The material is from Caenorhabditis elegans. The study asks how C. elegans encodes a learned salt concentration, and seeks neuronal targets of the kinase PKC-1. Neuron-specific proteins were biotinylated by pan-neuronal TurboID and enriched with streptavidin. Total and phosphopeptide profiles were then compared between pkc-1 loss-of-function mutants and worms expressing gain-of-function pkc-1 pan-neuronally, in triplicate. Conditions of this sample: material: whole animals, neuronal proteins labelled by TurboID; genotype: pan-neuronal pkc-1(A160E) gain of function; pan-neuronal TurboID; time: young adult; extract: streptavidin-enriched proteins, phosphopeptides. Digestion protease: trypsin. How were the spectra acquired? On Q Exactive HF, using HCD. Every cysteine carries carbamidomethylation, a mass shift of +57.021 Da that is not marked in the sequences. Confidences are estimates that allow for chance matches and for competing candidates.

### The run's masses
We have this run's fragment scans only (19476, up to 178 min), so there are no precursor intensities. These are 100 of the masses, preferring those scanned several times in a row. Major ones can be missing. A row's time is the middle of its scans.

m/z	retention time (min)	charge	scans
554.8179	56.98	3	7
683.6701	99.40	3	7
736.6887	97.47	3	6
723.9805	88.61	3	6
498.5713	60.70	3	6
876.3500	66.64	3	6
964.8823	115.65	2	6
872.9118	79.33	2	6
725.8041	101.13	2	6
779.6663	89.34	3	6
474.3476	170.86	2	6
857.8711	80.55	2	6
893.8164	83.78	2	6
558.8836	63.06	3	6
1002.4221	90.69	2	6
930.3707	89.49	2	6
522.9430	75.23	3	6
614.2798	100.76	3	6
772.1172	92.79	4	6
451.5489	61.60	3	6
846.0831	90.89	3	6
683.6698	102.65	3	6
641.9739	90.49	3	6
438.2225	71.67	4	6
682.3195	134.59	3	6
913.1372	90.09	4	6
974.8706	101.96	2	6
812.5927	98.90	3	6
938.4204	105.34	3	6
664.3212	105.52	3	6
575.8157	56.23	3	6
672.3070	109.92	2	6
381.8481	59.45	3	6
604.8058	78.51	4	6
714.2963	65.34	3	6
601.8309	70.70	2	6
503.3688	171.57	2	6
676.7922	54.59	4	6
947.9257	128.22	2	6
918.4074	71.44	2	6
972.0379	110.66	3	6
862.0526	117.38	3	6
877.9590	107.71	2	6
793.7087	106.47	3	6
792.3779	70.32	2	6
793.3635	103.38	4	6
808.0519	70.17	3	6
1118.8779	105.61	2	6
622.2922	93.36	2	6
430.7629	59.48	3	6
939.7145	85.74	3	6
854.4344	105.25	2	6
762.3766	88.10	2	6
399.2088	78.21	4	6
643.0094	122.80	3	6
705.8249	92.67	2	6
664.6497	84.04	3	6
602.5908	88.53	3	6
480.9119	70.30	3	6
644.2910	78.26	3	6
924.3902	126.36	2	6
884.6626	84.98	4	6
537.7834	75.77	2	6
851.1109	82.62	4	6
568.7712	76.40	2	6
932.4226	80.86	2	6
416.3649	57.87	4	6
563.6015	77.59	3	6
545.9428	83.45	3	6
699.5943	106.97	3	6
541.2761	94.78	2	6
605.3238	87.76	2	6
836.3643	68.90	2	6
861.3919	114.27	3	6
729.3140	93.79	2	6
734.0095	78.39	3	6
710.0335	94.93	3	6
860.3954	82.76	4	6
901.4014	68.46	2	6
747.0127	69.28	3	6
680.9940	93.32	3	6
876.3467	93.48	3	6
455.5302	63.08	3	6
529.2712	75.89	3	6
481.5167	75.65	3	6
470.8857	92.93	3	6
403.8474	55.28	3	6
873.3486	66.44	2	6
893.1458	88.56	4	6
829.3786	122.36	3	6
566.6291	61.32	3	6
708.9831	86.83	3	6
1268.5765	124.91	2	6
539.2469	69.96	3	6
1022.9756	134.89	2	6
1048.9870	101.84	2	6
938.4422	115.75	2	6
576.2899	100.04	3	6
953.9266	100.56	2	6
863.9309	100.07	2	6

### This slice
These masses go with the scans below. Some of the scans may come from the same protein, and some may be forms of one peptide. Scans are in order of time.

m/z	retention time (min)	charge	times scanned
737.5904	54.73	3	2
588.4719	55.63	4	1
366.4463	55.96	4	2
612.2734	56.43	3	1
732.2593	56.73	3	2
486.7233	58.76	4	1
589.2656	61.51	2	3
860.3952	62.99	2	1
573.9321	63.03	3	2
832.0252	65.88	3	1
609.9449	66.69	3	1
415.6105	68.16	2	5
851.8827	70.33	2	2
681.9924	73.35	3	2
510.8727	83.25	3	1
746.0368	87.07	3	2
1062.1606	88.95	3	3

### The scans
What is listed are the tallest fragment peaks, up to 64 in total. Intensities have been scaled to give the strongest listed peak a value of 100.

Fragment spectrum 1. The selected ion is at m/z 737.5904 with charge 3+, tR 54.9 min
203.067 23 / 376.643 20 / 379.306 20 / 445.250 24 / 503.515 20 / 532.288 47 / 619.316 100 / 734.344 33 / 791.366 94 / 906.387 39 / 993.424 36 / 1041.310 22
Fragment ions: 445.250 (y5) | 532.288 (y6 +S) | 619.316 (y7 +S) | 734.344 (y8 +D) | 791.366 (y9 +G) | 906.387 (y10 +D) | 993.424 (y11 +S) | 203.067 (int SD)
Peptide: M(+15.99)S(+79.97)TSHSDESCSDGDSSGGGVR
Confidence in the match: 25%
Could also be: M(+15.99)STSHS(+79.97)DESCSDGDSSGGGVR 20%; M(+15.99)STS(+79.97)HSDESCSDGDSSGGGVR 20%; M(+15.99)ST(+79.97)SHSDESCSDGDSSGGGVR 10%
The peaks do not settle the modification site.

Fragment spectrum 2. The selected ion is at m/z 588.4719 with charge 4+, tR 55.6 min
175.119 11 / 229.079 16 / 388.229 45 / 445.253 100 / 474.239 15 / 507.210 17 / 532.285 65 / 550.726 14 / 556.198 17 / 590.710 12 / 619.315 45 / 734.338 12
Fragment ions: 175.119 (y1 +R) | 388.229 (y4 +GGV) | 445.253 (y5 +G) | 532.285 (y6 +S) | 619.315 (y7 +S) | 734.338 (y8 +D) | 556.198 (b9++) | 507.210 (b9-H3PO4++) | 550.726 (b10-H3PO4++) | 590.710 (b10-H2O++)
Peptide: RMSTSHS(+79.97)DESCSDGDSSGGGVR
Confidence in the match: 35%
Could also be: RMSTS(+79.97)HSDESCSDGDSSGGGVR 35%; RMS(+79.97)TSHSDESCSDGDSSGGGVR 10%; RMST(+79.97)SHSDESCSDGDSSGGGVR 5%
The peaks do not settle the modification site.

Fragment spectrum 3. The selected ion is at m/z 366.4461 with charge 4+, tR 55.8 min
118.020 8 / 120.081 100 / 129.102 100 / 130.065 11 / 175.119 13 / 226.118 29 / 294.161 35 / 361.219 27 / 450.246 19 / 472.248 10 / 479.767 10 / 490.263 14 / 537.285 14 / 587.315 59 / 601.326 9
Fragment ions: 175.119 (y1 +R) | 361.219 (y3 +SV) | 490.263 (y4 +E) | 587.315 (y5 +P) | 294.161 (y5++) | 479.767 (y8++ +KDK) | 537.285 (y9++ +D) | 601.326 (y10++ +K) | 450.246 (y11+++ +F) | 472.248 (y4-H2O) | 120.081 (imm F)
Peptide: NFKDKDKPESVR
Confidence in the match: 99%

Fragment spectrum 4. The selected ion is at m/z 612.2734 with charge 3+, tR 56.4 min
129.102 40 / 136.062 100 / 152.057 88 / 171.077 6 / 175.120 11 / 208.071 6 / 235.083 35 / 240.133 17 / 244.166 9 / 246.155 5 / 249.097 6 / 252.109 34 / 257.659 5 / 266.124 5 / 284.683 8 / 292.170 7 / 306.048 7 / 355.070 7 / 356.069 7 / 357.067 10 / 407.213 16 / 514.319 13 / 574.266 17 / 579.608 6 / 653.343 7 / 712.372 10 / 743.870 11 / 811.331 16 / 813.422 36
Fragment ions: 175.120 (y1 +R) | 514.319 (y4 +PKN) | 257.659 (y4++) | 574.266 (y15+++) | 252.109 (b2 +NH) | 811.331 (b8) | 292.170 (y5-H3PO4++) | 712.372 (y6-H3PO4) | 813.422 (y7-H3PO4) | 407.213 (y7-H3PO4++) | 235.083 (b2-NH3) | 579.608 (p-H3PO4+++)
Peptide: NHGEGTSQITES(+79.97)PKNR
Confidence in the match: 90%

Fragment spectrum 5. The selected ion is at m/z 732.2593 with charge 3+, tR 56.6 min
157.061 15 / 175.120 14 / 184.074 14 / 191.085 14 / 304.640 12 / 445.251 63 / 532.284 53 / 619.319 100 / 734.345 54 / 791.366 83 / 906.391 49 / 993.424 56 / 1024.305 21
Fragment ions: 175.120 (y1 +R) | 445.251 (y5) | 532.284 (y6 +S) | 619.319 (y7 +S) | 734.345 (y8 +D) | 791.366 (y9 +G) | 906.391 (y10 +D) | 993.424 (y11 +S) | 1024.305 (b9-H2O)
Peptide: MS(+79.97)TSHSDESCSDGDSSGGGVR
Confidence in the match: 25%
Could also be: MSTSHS(+79.97)DESCSDGDSSGGGVR 20%; MSTS(+79.97)HSDESCSDGDSSGGGVR 20%; MST(+79.97)SHSDESCSDGDSSGGGVR 15%
The peaks do not settle the modification site.

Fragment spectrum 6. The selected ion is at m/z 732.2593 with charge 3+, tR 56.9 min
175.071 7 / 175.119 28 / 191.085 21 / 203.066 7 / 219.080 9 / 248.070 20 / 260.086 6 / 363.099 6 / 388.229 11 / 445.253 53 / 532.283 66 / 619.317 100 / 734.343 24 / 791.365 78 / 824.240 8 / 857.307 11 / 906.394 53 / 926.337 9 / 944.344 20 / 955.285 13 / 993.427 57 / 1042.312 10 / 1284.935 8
Fragment ions: 175.119 (y1 +R) | 388.229 (y4 +GGV) | 445.253 (y5 +G) | 532.283 (y6 +S) | 619.317 (y7 +S) | 734.343 (y8 +D) | 791.365 (y9 +G) | 906.394 (y10 +D) | 993.427 (y11 +S) | 219.080 (b2 +MS) | 955.285 (b8) | 1042.312 (b9 +S) | 857.307 (b8-H3PO4) | 944.344 (b9-H3PO4) | 191.085 (a2) | 175.071 (int SS) | 203.066 (int SD) | 248.070 (int SC) | 260.086 (int SDG) | 363.099 (int CSD)
Peptide: MSTSHS(+79.97)DESCSDGDSSGGGVR
Confidence in the match: 35%
Could also be: MSTS(+79.97)HSDESCSDGDSSGGGVR 35%; MST(+79.97)SHSDESCSDGDSSGGGVR 20%; MS(+79.97)TSHSDESCSDGDSSGGGVR 5%
The peaks do not settle the modification site.

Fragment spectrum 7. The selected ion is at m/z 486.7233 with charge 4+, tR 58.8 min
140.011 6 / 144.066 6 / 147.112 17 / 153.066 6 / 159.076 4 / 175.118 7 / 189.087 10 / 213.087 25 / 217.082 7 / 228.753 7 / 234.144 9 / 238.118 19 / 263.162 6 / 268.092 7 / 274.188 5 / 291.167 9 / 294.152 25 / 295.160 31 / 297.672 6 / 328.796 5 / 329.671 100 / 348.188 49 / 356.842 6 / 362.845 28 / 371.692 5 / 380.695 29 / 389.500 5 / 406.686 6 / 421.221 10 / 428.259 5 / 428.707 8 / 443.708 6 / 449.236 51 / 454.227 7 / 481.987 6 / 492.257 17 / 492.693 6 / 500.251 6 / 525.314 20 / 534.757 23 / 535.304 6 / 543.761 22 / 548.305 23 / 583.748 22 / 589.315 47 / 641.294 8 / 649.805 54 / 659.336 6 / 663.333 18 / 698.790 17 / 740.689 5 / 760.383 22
Fragment ions: 147.112 (y1 +K) | 234.144 (y2 +S) | 291.167 (y3 +G) | 348.188 (y4 +G) | 449.236 (y5 +T) | 548.305 (y6 +V) | 663.333 (y7 +D) | 760.383 (y8 +P) | 380.695 (y8++) | 492.693 (b7++) | 328.796 (b7+++) | 698.790 (b11++) | 371.692 (y8-H2O++) | 443.708 (b7-H3PO4++) | 500.251 (b8-H3PO4++) | 543.761 (b9-H3PO4++) | 583.748 (b9-H2O++) | 649.805 (b11-H3PO4++) | 159.076 (int TG) | 213.087 (int PD)
Peptide: DRS(+79.97)HDRHLSPDVTGGSK
Confidence in the match: 90%
Could also be: DRSHDRHLS(+79.97)PDVTGGSK 10%
The peaks do not settle the modification site.

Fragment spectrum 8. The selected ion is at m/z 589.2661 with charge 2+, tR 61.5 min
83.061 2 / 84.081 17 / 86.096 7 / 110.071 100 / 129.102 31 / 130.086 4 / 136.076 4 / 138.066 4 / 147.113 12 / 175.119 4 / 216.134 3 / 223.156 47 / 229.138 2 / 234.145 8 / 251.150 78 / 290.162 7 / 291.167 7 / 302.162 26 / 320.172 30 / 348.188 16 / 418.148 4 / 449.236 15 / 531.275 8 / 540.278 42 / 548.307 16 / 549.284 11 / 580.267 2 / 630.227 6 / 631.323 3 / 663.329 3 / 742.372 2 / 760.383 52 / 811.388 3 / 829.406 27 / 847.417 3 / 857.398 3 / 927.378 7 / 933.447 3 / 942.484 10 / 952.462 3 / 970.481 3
Relative to scan 7, this peptide measures about 766.35 Da lighter. Shared peaks include scan 7's y1, y2, y3, y4, y5, y6, y7 and y8.
Fragment ions: 147.113 (y1 +K) | 234.145 (y2 +S) | 291.167 (y3 +G) | 348.188 (y4 +G) | 449.236 (y5 +T) | 548.307 (y6 +V) | 663.329 (y7 +D) | 760.383 (y8 +P) | 927.378 (y9 +S(+79.97)) | 251.150 (b2 +HL) | 418.148 (b3 +S(+79.97)) | 630.227 (b5 +PD) | 129.102 (y1-H2O) | 130.086 (y1-NH3) | 216.134 (y2-H2O) | 531.275 (y6-NH3) | 742.372 (y8-H2O) | 829.406 (y9-H3PO4) | 942.484 (y10-H3PO4) | 320.172 (b3-H3PO4) | 631.323 (b6-H3PO4) | 933.447 (b10-H3PO4) | 223.156 (a2) | 540.278 (p-H3PO4++) | 84.081 (imm K-NH3) | 86.096 (imm L/I) | 110.071 (imm H)
Peptide: HLS(+79.97)PDVTGGSK
Confidence in the match: 99%

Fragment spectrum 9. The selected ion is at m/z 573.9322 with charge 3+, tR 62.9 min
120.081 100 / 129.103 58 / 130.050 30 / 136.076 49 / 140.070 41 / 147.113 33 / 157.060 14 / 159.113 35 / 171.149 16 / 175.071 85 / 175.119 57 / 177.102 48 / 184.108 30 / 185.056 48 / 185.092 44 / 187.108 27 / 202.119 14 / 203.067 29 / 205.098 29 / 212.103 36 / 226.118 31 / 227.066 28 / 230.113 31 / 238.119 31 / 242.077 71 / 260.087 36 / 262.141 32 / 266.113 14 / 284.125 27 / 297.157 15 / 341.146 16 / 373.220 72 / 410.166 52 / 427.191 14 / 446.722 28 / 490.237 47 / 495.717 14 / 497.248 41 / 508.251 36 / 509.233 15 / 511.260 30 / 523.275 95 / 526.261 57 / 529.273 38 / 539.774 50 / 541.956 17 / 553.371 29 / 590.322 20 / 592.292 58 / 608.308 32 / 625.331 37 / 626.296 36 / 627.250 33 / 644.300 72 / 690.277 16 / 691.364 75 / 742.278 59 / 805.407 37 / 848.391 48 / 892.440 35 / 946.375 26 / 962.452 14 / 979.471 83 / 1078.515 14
Fragment ions: 175.119 (y1 +R) | 523.275 (y4 +PNH) | 262.141 (y4++) | 690.277 (y5 +S(+79.97)) | 495.717 (y8++ +SNV) | 230.113 (b2 +QT) | 205.098 (y3-NH3++) | 592.292 (y5-H3PO4) | 691.364 (y6-H3PO4) | 805.407 (y7-H3PO4) | 892.440 (y8-H3PO4) | 446.722 (y8-H3PO4++) | 979.471 (y9-H3PO4) | 490.237 (y9-H3PO4++) | 539.774 (y10-H3PO4++) | 212.103 (b2-H2O) | 284.125 (b3-NH3) | 341.146 (b4-NH3) | 427.191 (b5-H2O) | 526.261 (b6-H2O) | 625.331 (b7-H2O) | 202.119 (a2)
Peptide: QTAGSVVSSNVS(+79.97)PNHR
Confidence in the match: 99%

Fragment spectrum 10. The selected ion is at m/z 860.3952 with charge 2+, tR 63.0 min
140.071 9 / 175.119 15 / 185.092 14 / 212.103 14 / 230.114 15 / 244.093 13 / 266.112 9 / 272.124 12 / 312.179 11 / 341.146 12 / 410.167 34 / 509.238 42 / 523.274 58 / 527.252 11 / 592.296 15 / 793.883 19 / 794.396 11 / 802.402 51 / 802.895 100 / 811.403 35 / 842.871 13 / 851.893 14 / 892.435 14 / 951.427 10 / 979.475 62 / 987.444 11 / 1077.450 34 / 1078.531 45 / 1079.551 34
Same neutral mass as scan 9, in a different charge state and at about the same time. Shared peaks include scan 9's b2, y1 and y4.
Fragment ions: 175.119 (y1 +R) | 312.179 (y2 +H) | 523.274 (y4 +PN) | 1077.450 (y9) | 230.114 (b2 +QT) | 592.296 (y5-H3PO4) | 892.435 (y8-H3PO4) | 979.475 (y9-H3PO4) | 1078.531 (y10-H3PO4) | 212.103 (b2-H2O) | 341.146 (b4-NH3) | 527.252 (b6-NH3) | 811.403 (p-H3PO4++)
Peptide: QTAGSVVSSNVS(+79.97)PNHR
Confidence in the match: 98%

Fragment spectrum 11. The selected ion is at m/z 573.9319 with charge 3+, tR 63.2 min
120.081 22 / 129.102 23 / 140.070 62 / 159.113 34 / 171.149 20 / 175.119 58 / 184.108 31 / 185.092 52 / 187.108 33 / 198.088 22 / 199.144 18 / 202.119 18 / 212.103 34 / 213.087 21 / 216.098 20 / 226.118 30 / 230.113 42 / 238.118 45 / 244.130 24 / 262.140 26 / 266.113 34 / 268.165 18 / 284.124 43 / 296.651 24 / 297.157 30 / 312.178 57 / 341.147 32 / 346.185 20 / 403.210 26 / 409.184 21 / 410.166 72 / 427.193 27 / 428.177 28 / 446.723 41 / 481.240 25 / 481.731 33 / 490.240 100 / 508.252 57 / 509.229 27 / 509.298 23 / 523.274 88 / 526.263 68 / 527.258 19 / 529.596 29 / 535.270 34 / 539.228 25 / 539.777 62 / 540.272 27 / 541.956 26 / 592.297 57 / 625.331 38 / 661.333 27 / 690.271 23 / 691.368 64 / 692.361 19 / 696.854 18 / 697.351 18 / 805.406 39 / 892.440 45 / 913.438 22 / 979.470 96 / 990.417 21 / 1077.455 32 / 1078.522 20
The same precursor as scan 9 and at about the same time. Recurring here: that scan's b2, y1, y4, y4++ and y5.
Fragment ions: 175.119 (y1 +R) | 312.178 (y2 +H) | 523.274 (y4 +PN) | 262.140 (y4++) | 690.271 (y5 +S(+79.97)) | 990.417 (y8 +SNV) | 1077.455 (y9 +S) | 539.228 (y9++) | 230.113 (b2 +QT) | 592.297 (y5-H3PO4) | 296.651 (y5-H3PO4++) | 691.368 (y6-H3PO4) | 346.185 (y6-H3PO4++) | 805.406 (y7-H3PO4) | 403.210 (y7-H3PO4++) | 892.440 (y8-H3PO4) | 446.723 (y8-H3PO4++) | 979.470 (y9-H3PO4) | 490.240 (y9-H3PO4++) | 539.777 (y10-H3PO4++) | 661.333 (y13-H3PO4++) | 696.854 (y14-H3PO4++) | 212.103 (b2-H2O) | 213.087 (b2-NH3) | 284.124 (b3-NH3) | 341.147 (b4-NH3) | 427.193 (b5-H2O) | 428.177 (b5-NH3) | 526.263 (b6-H2O) | 625.331 (b7-H2O) | 913.438 (b10-H2O) | 202.119 (a2) | 159.113 (int SV-CO) | 171.149 (int VV-CO) | 187.108 (int SV) | 198.088 (int AGS-H2O) | 199.144 (int VV) | 216.098 (int AGS) | 226.118 (int GSV-H2O) | 244.130 (int GSV) | 697.351 (y14-H3PO4++ 13C)
Peptide: QTAGSVVSSNVS(+79.97)PNHR
Confidence in the match: 99%

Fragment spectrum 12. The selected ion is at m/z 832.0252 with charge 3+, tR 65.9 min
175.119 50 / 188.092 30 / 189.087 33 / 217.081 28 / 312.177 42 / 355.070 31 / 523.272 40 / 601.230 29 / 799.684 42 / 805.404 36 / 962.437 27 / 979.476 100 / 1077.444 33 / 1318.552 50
Fragment ions: 175.119 (y1 +R) | 312.177 (y2 +H) | 523.272 (y4 +PN) | 1077.444 (y9) | 217.081 (b2 +SE) | 805.404 (y7-H3PO4) | 979.476 (y9-H3PO4) | 189.087 (a2)
Peptide: SEDDNGRQTAGSVVSSNVS(+79.97)PNHR isolated at M+1
Confidence in the match: 85%

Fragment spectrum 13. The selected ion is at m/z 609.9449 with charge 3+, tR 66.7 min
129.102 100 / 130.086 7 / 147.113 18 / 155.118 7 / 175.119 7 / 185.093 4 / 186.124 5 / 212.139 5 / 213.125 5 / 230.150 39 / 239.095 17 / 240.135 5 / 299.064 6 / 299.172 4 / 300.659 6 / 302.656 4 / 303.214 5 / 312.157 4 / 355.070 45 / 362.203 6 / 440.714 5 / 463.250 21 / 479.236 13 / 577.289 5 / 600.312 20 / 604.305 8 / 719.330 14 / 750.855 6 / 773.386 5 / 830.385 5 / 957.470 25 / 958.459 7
Fragment ions: none
Peptide: no reliable match

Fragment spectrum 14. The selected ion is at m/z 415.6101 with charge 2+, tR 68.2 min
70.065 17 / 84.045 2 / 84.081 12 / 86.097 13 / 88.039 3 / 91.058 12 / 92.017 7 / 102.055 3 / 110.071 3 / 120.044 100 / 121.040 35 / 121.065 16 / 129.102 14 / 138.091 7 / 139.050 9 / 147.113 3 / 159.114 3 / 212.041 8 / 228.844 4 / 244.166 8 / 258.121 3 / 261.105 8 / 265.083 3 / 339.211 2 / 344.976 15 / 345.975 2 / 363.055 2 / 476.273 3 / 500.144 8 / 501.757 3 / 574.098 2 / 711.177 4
Fragment ions: none
Peptide: no confident match

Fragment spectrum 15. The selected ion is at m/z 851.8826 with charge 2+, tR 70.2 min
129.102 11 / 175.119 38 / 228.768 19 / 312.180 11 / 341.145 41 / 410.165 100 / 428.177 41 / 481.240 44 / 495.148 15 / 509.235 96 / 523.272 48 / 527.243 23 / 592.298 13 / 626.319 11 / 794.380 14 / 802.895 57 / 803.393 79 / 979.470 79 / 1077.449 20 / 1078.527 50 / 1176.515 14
Compared with scan 11, the neutral mass is about 17.02 Da lighter. Recurring here: that scan's y1, y2, y4 and y9.
Fragment ions: 175.119 (y1 +R) | 312.180 (y2 +H) | 523.272 (y4 +PN) | 1077.449 (y9) | 1176.515 (y10 +V) | 341.145 (b4) | 428.177 (b5 +S) | 527.243 (b6 +V) | 626.319 (b7 +V) | 592.298 (y5-H3PO4) | 979.470 (y9-H3PO4) | 1078.527 (y10-H3PO4) | 410.165 (b5-H2O) | 509.235 (b6-H2O) | 802.895 (p-H3PO4++) | 803.393 (p-H3PO4++ 13C)
Peptide: (-17.03)-QTAGSVVSSNVS(+79.97)PNHR
Confidence in the match: 98%

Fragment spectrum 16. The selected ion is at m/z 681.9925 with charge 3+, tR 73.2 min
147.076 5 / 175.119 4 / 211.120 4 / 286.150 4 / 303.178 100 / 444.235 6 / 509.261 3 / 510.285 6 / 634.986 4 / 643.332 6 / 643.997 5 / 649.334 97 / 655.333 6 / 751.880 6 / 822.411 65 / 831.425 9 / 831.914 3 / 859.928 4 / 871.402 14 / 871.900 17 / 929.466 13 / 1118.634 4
Fragment ions: 175.119 (y1 +R) | 303.178 (y2 +Q) | 929.466 (y8) | 751.880 (y14++) | 871.402 (b16++) | 286.150 (y2-NH3) | 859.928 (y16-H3PO4++) | 211.120 (b2-NH3) | 444.235 (b4-H3PO4) | 509.261 (b10-H3PO4++) | 822.411 (b16-H3PO4++) | 649.334 (p-H3PO4+++) | 871.900 (b16++ 13C)
Peptide: ARFS(+79.97)AASSTRPITEADQR
Confidence in the match: 85%

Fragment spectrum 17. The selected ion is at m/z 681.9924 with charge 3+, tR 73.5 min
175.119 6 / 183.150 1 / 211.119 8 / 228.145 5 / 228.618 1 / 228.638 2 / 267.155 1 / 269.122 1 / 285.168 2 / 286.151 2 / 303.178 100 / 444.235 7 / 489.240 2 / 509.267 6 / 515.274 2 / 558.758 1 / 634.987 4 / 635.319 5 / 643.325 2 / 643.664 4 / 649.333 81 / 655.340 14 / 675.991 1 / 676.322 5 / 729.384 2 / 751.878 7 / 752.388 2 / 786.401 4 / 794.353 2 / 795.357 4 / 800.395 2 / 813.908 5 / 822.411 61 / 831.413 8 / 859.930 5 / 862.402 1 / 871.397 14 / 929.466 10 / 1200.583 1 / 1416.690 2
Same precursor as scan 16 and at about the same time. Recurring here: scan 16's b16++, y1, y2, y8 and y14++.
Fragment ions: 175.119 (y1 +R) | 303.178 (y2 +Q) | 489.240 (y4 +AD) | 929.466 (y8) | 751.878 (y14++) | 228.145 (b2 +AR) | 871.397 (b16++) | 285.168 (y2-H2O) | 286.151 (y2-NH3) | 786.401 (y15-H3PO4++) | 859.930 (y16-H3PO4++) | 211.119 (b2-NH3) | 444.235 (b4-H3PO4) | 515.274 (b5-H3PO4) | 509.267 (b10-H3PO4++) | 729.384 (b14-H3PO4++) | 822.411 (b16-H3PO4++) | 862.402 (b16-H2O++) | 649.333 (p-H3PO4+++) | 675.991 (p-H2O+++) | 676.322 (p-NH3+++)
Peptide: ARFS(+79.97)AASSTRPITEADQR
Confidence in the match: 90%

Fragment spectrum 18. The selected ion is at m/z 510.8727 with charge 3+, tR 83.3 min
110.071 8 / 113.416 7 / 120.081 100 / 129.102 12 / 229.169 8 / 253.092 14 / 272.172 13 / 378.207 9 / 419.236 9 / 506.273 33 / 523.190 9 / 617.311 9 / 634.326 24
Fragment ions: 272.172 (y2 +PR) | 419.236 (y3 +F) | 506.273 (y4 +S) | 634.326 (y5 +Q) | 253.092 (b2 +HD) | 617.311 (y5-NH3) | 523.190 (b5-H3PO4) | 110.071 (imm H) | 120.081 (imm F)
Peptide: HDSS(+79.97)NEFQSFPR
Confidence in the match: 50%
Could also be: HDS(+79.97)SNEFQSFPR 50%
The peaks do not settle the modification site.

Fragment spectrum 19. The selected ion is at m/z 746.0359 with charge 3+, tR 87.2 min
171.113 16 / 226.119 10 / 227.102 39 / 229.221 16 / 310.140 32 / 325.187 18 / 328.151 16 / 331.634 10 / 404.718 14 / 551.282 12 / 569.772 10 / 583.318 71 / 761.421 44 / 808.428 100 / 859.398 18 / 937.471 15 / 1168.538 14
Fragment ions: 583.318 (y5) | 808.428 (y7 +PQ) | 404.718 (y7++) | 937.471 (y8 +E) | 171.113 (b2 +VA) | 859.398 (b8) | 325.187 (b4-H3PO4) | 551.282 (b6-H3PO4) | 761.421 (b8-H3PO4) | 226.119 (int PQ) | 227.102 (int PE) | 310.140 (int PET-H2O) | 328.151 (int PET)
Peptide: VAAT(+79.97)PEPLPETIEPQPTTHK
Confidence in the match: 90%

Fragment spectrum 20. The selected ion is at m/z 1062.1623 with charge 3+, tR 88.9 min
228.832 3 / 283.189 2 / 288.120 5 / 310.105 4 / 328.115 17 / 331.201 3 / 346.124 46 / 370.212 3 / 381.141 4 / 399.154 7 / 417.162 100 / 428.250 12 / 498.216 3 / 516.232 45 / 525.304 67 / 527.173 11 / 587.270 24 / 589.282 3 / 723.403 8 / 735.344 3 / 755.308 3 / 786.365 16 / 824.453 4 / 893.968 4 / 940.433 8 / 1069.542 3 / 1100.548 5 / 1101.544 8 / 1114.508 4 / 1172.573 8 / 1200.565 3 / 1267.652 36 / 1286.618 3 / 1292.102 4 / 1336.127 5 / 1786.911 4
Fragment ions: 331.201 (y3 +PSK) | 428.250 (y4 +P) | 525.304 (y5 +P) | 723.403 (y7 +PT) | 824.453 (y8 +T) | 1069.542 (y11 +SSA) | 1267.652 (y13 +PT) | 1786.911 (y18) | 893.968 (y18++) | 346.124 (b3 +(+42.01)-SSE) | 417.162 (b4 +A) | 516.232 (b5 +V) | 587.270 (b6 +A) | 786.365 (b8 +QA) | 1100.548 (y23-H3PO4++) | 328.115 (b3-H2O) | 399.154 (b4-H2O) | 498.216 (b5-H2O) | 940.433 (b10-H2O) | 288.120 (int SEA)
Peptide: (+42.01)-SSEAVAQATAATTS(+79.97)PEHGVPTSSATPTPPPSK
Confidence in the match: 70%
Could also be: (+42.01)-SSEAVAQATAAT(+79.97)TSPEHGVPTSSATPTPPPSK 10%; (+42.01)-SSEAVAQATAATT(+79.97)SPEHGVPTSSATPTPPPSK 10%
The peaks do not settle the modification site.

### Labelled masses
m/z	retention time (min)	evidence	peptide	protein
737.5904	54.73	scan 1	M(+15.99)S(+79.97)TSHSDESCSDGDSSGGGVR (only a guess)	lin-10, if the peptide is right
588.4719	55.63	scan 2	RMSTSHS(+79.97)DESCSDGDSSGGGVR (site uncertain)	lin-10
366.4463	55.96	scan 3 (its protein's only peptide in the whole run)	NFKDKDKPESVR	cct-4 (rests on one peptide)
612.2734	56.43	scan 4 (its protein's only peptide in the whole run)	NHGEGTSQITES(+79.97)PKNR	C46A5.6 (rests on one peptide)
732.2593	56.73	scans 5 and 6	MSTSHS(+79.97)DESCSDGDSSGGGVR (site uncertain)	lin-10
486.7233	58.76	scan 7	DRS(+79.97)HDRHLSPDVTGGSK (site uncertain)	num-1
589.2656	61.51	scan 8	HLS(+79.97)PDVTGGSK	num-1
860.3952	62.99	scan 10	QTAGSVVSSNVS(+79.97)PNHR	lin-10
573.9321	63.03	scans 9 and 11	QTAGSVVSSNVS(+79.97)PNHR	lin-10
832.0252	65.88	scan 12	SEDDNGRQTAGSVVSSNVS(+79.97)PNHR isolated at M+1	lin-10
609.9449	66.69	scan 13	unassigned	-
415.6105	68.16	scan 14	unassigned	-
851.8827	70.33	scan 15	(-17.03)-QTAGSVVSSNVS(+79.97)PNHR	lin-10
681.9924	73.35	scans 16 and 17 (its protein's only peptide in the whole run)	ARFS(+79.97)AASSTRPITEADQR	pkn-1 (rests on one peptide)
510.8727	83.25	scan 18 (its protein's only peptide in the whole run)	HDSS(+79.97)NEFQSFPR (site uncertain)	tgn-38 (rests on one peptide)
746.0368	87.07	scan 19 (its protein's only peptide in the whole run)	VAAT(+79.97)PEPLPETIEPQPTTHK	snx-27 (rests on one peptide)
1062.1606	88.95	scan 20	(+42.01)-SSEAVAQATAATTS(+79.97)PEHGVPTSSATPTPPPSK (site uncertain)	lin-10

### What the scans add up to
- Scans 2, 6, 9, 10, 11, 12, 15 and 20: 5 peptides of Protein lin-10 (lin-10, O17583). These scans cover residues 2-33, 137-159 and 705-726 of its 982 residues. Scans 1 and 5 may belong here too.
- Scans 7 and 8: 2 peptides of Numb-related protein 1 (num-1, Q9XTY6). These scans cover residues 74-90 of its 593 residues.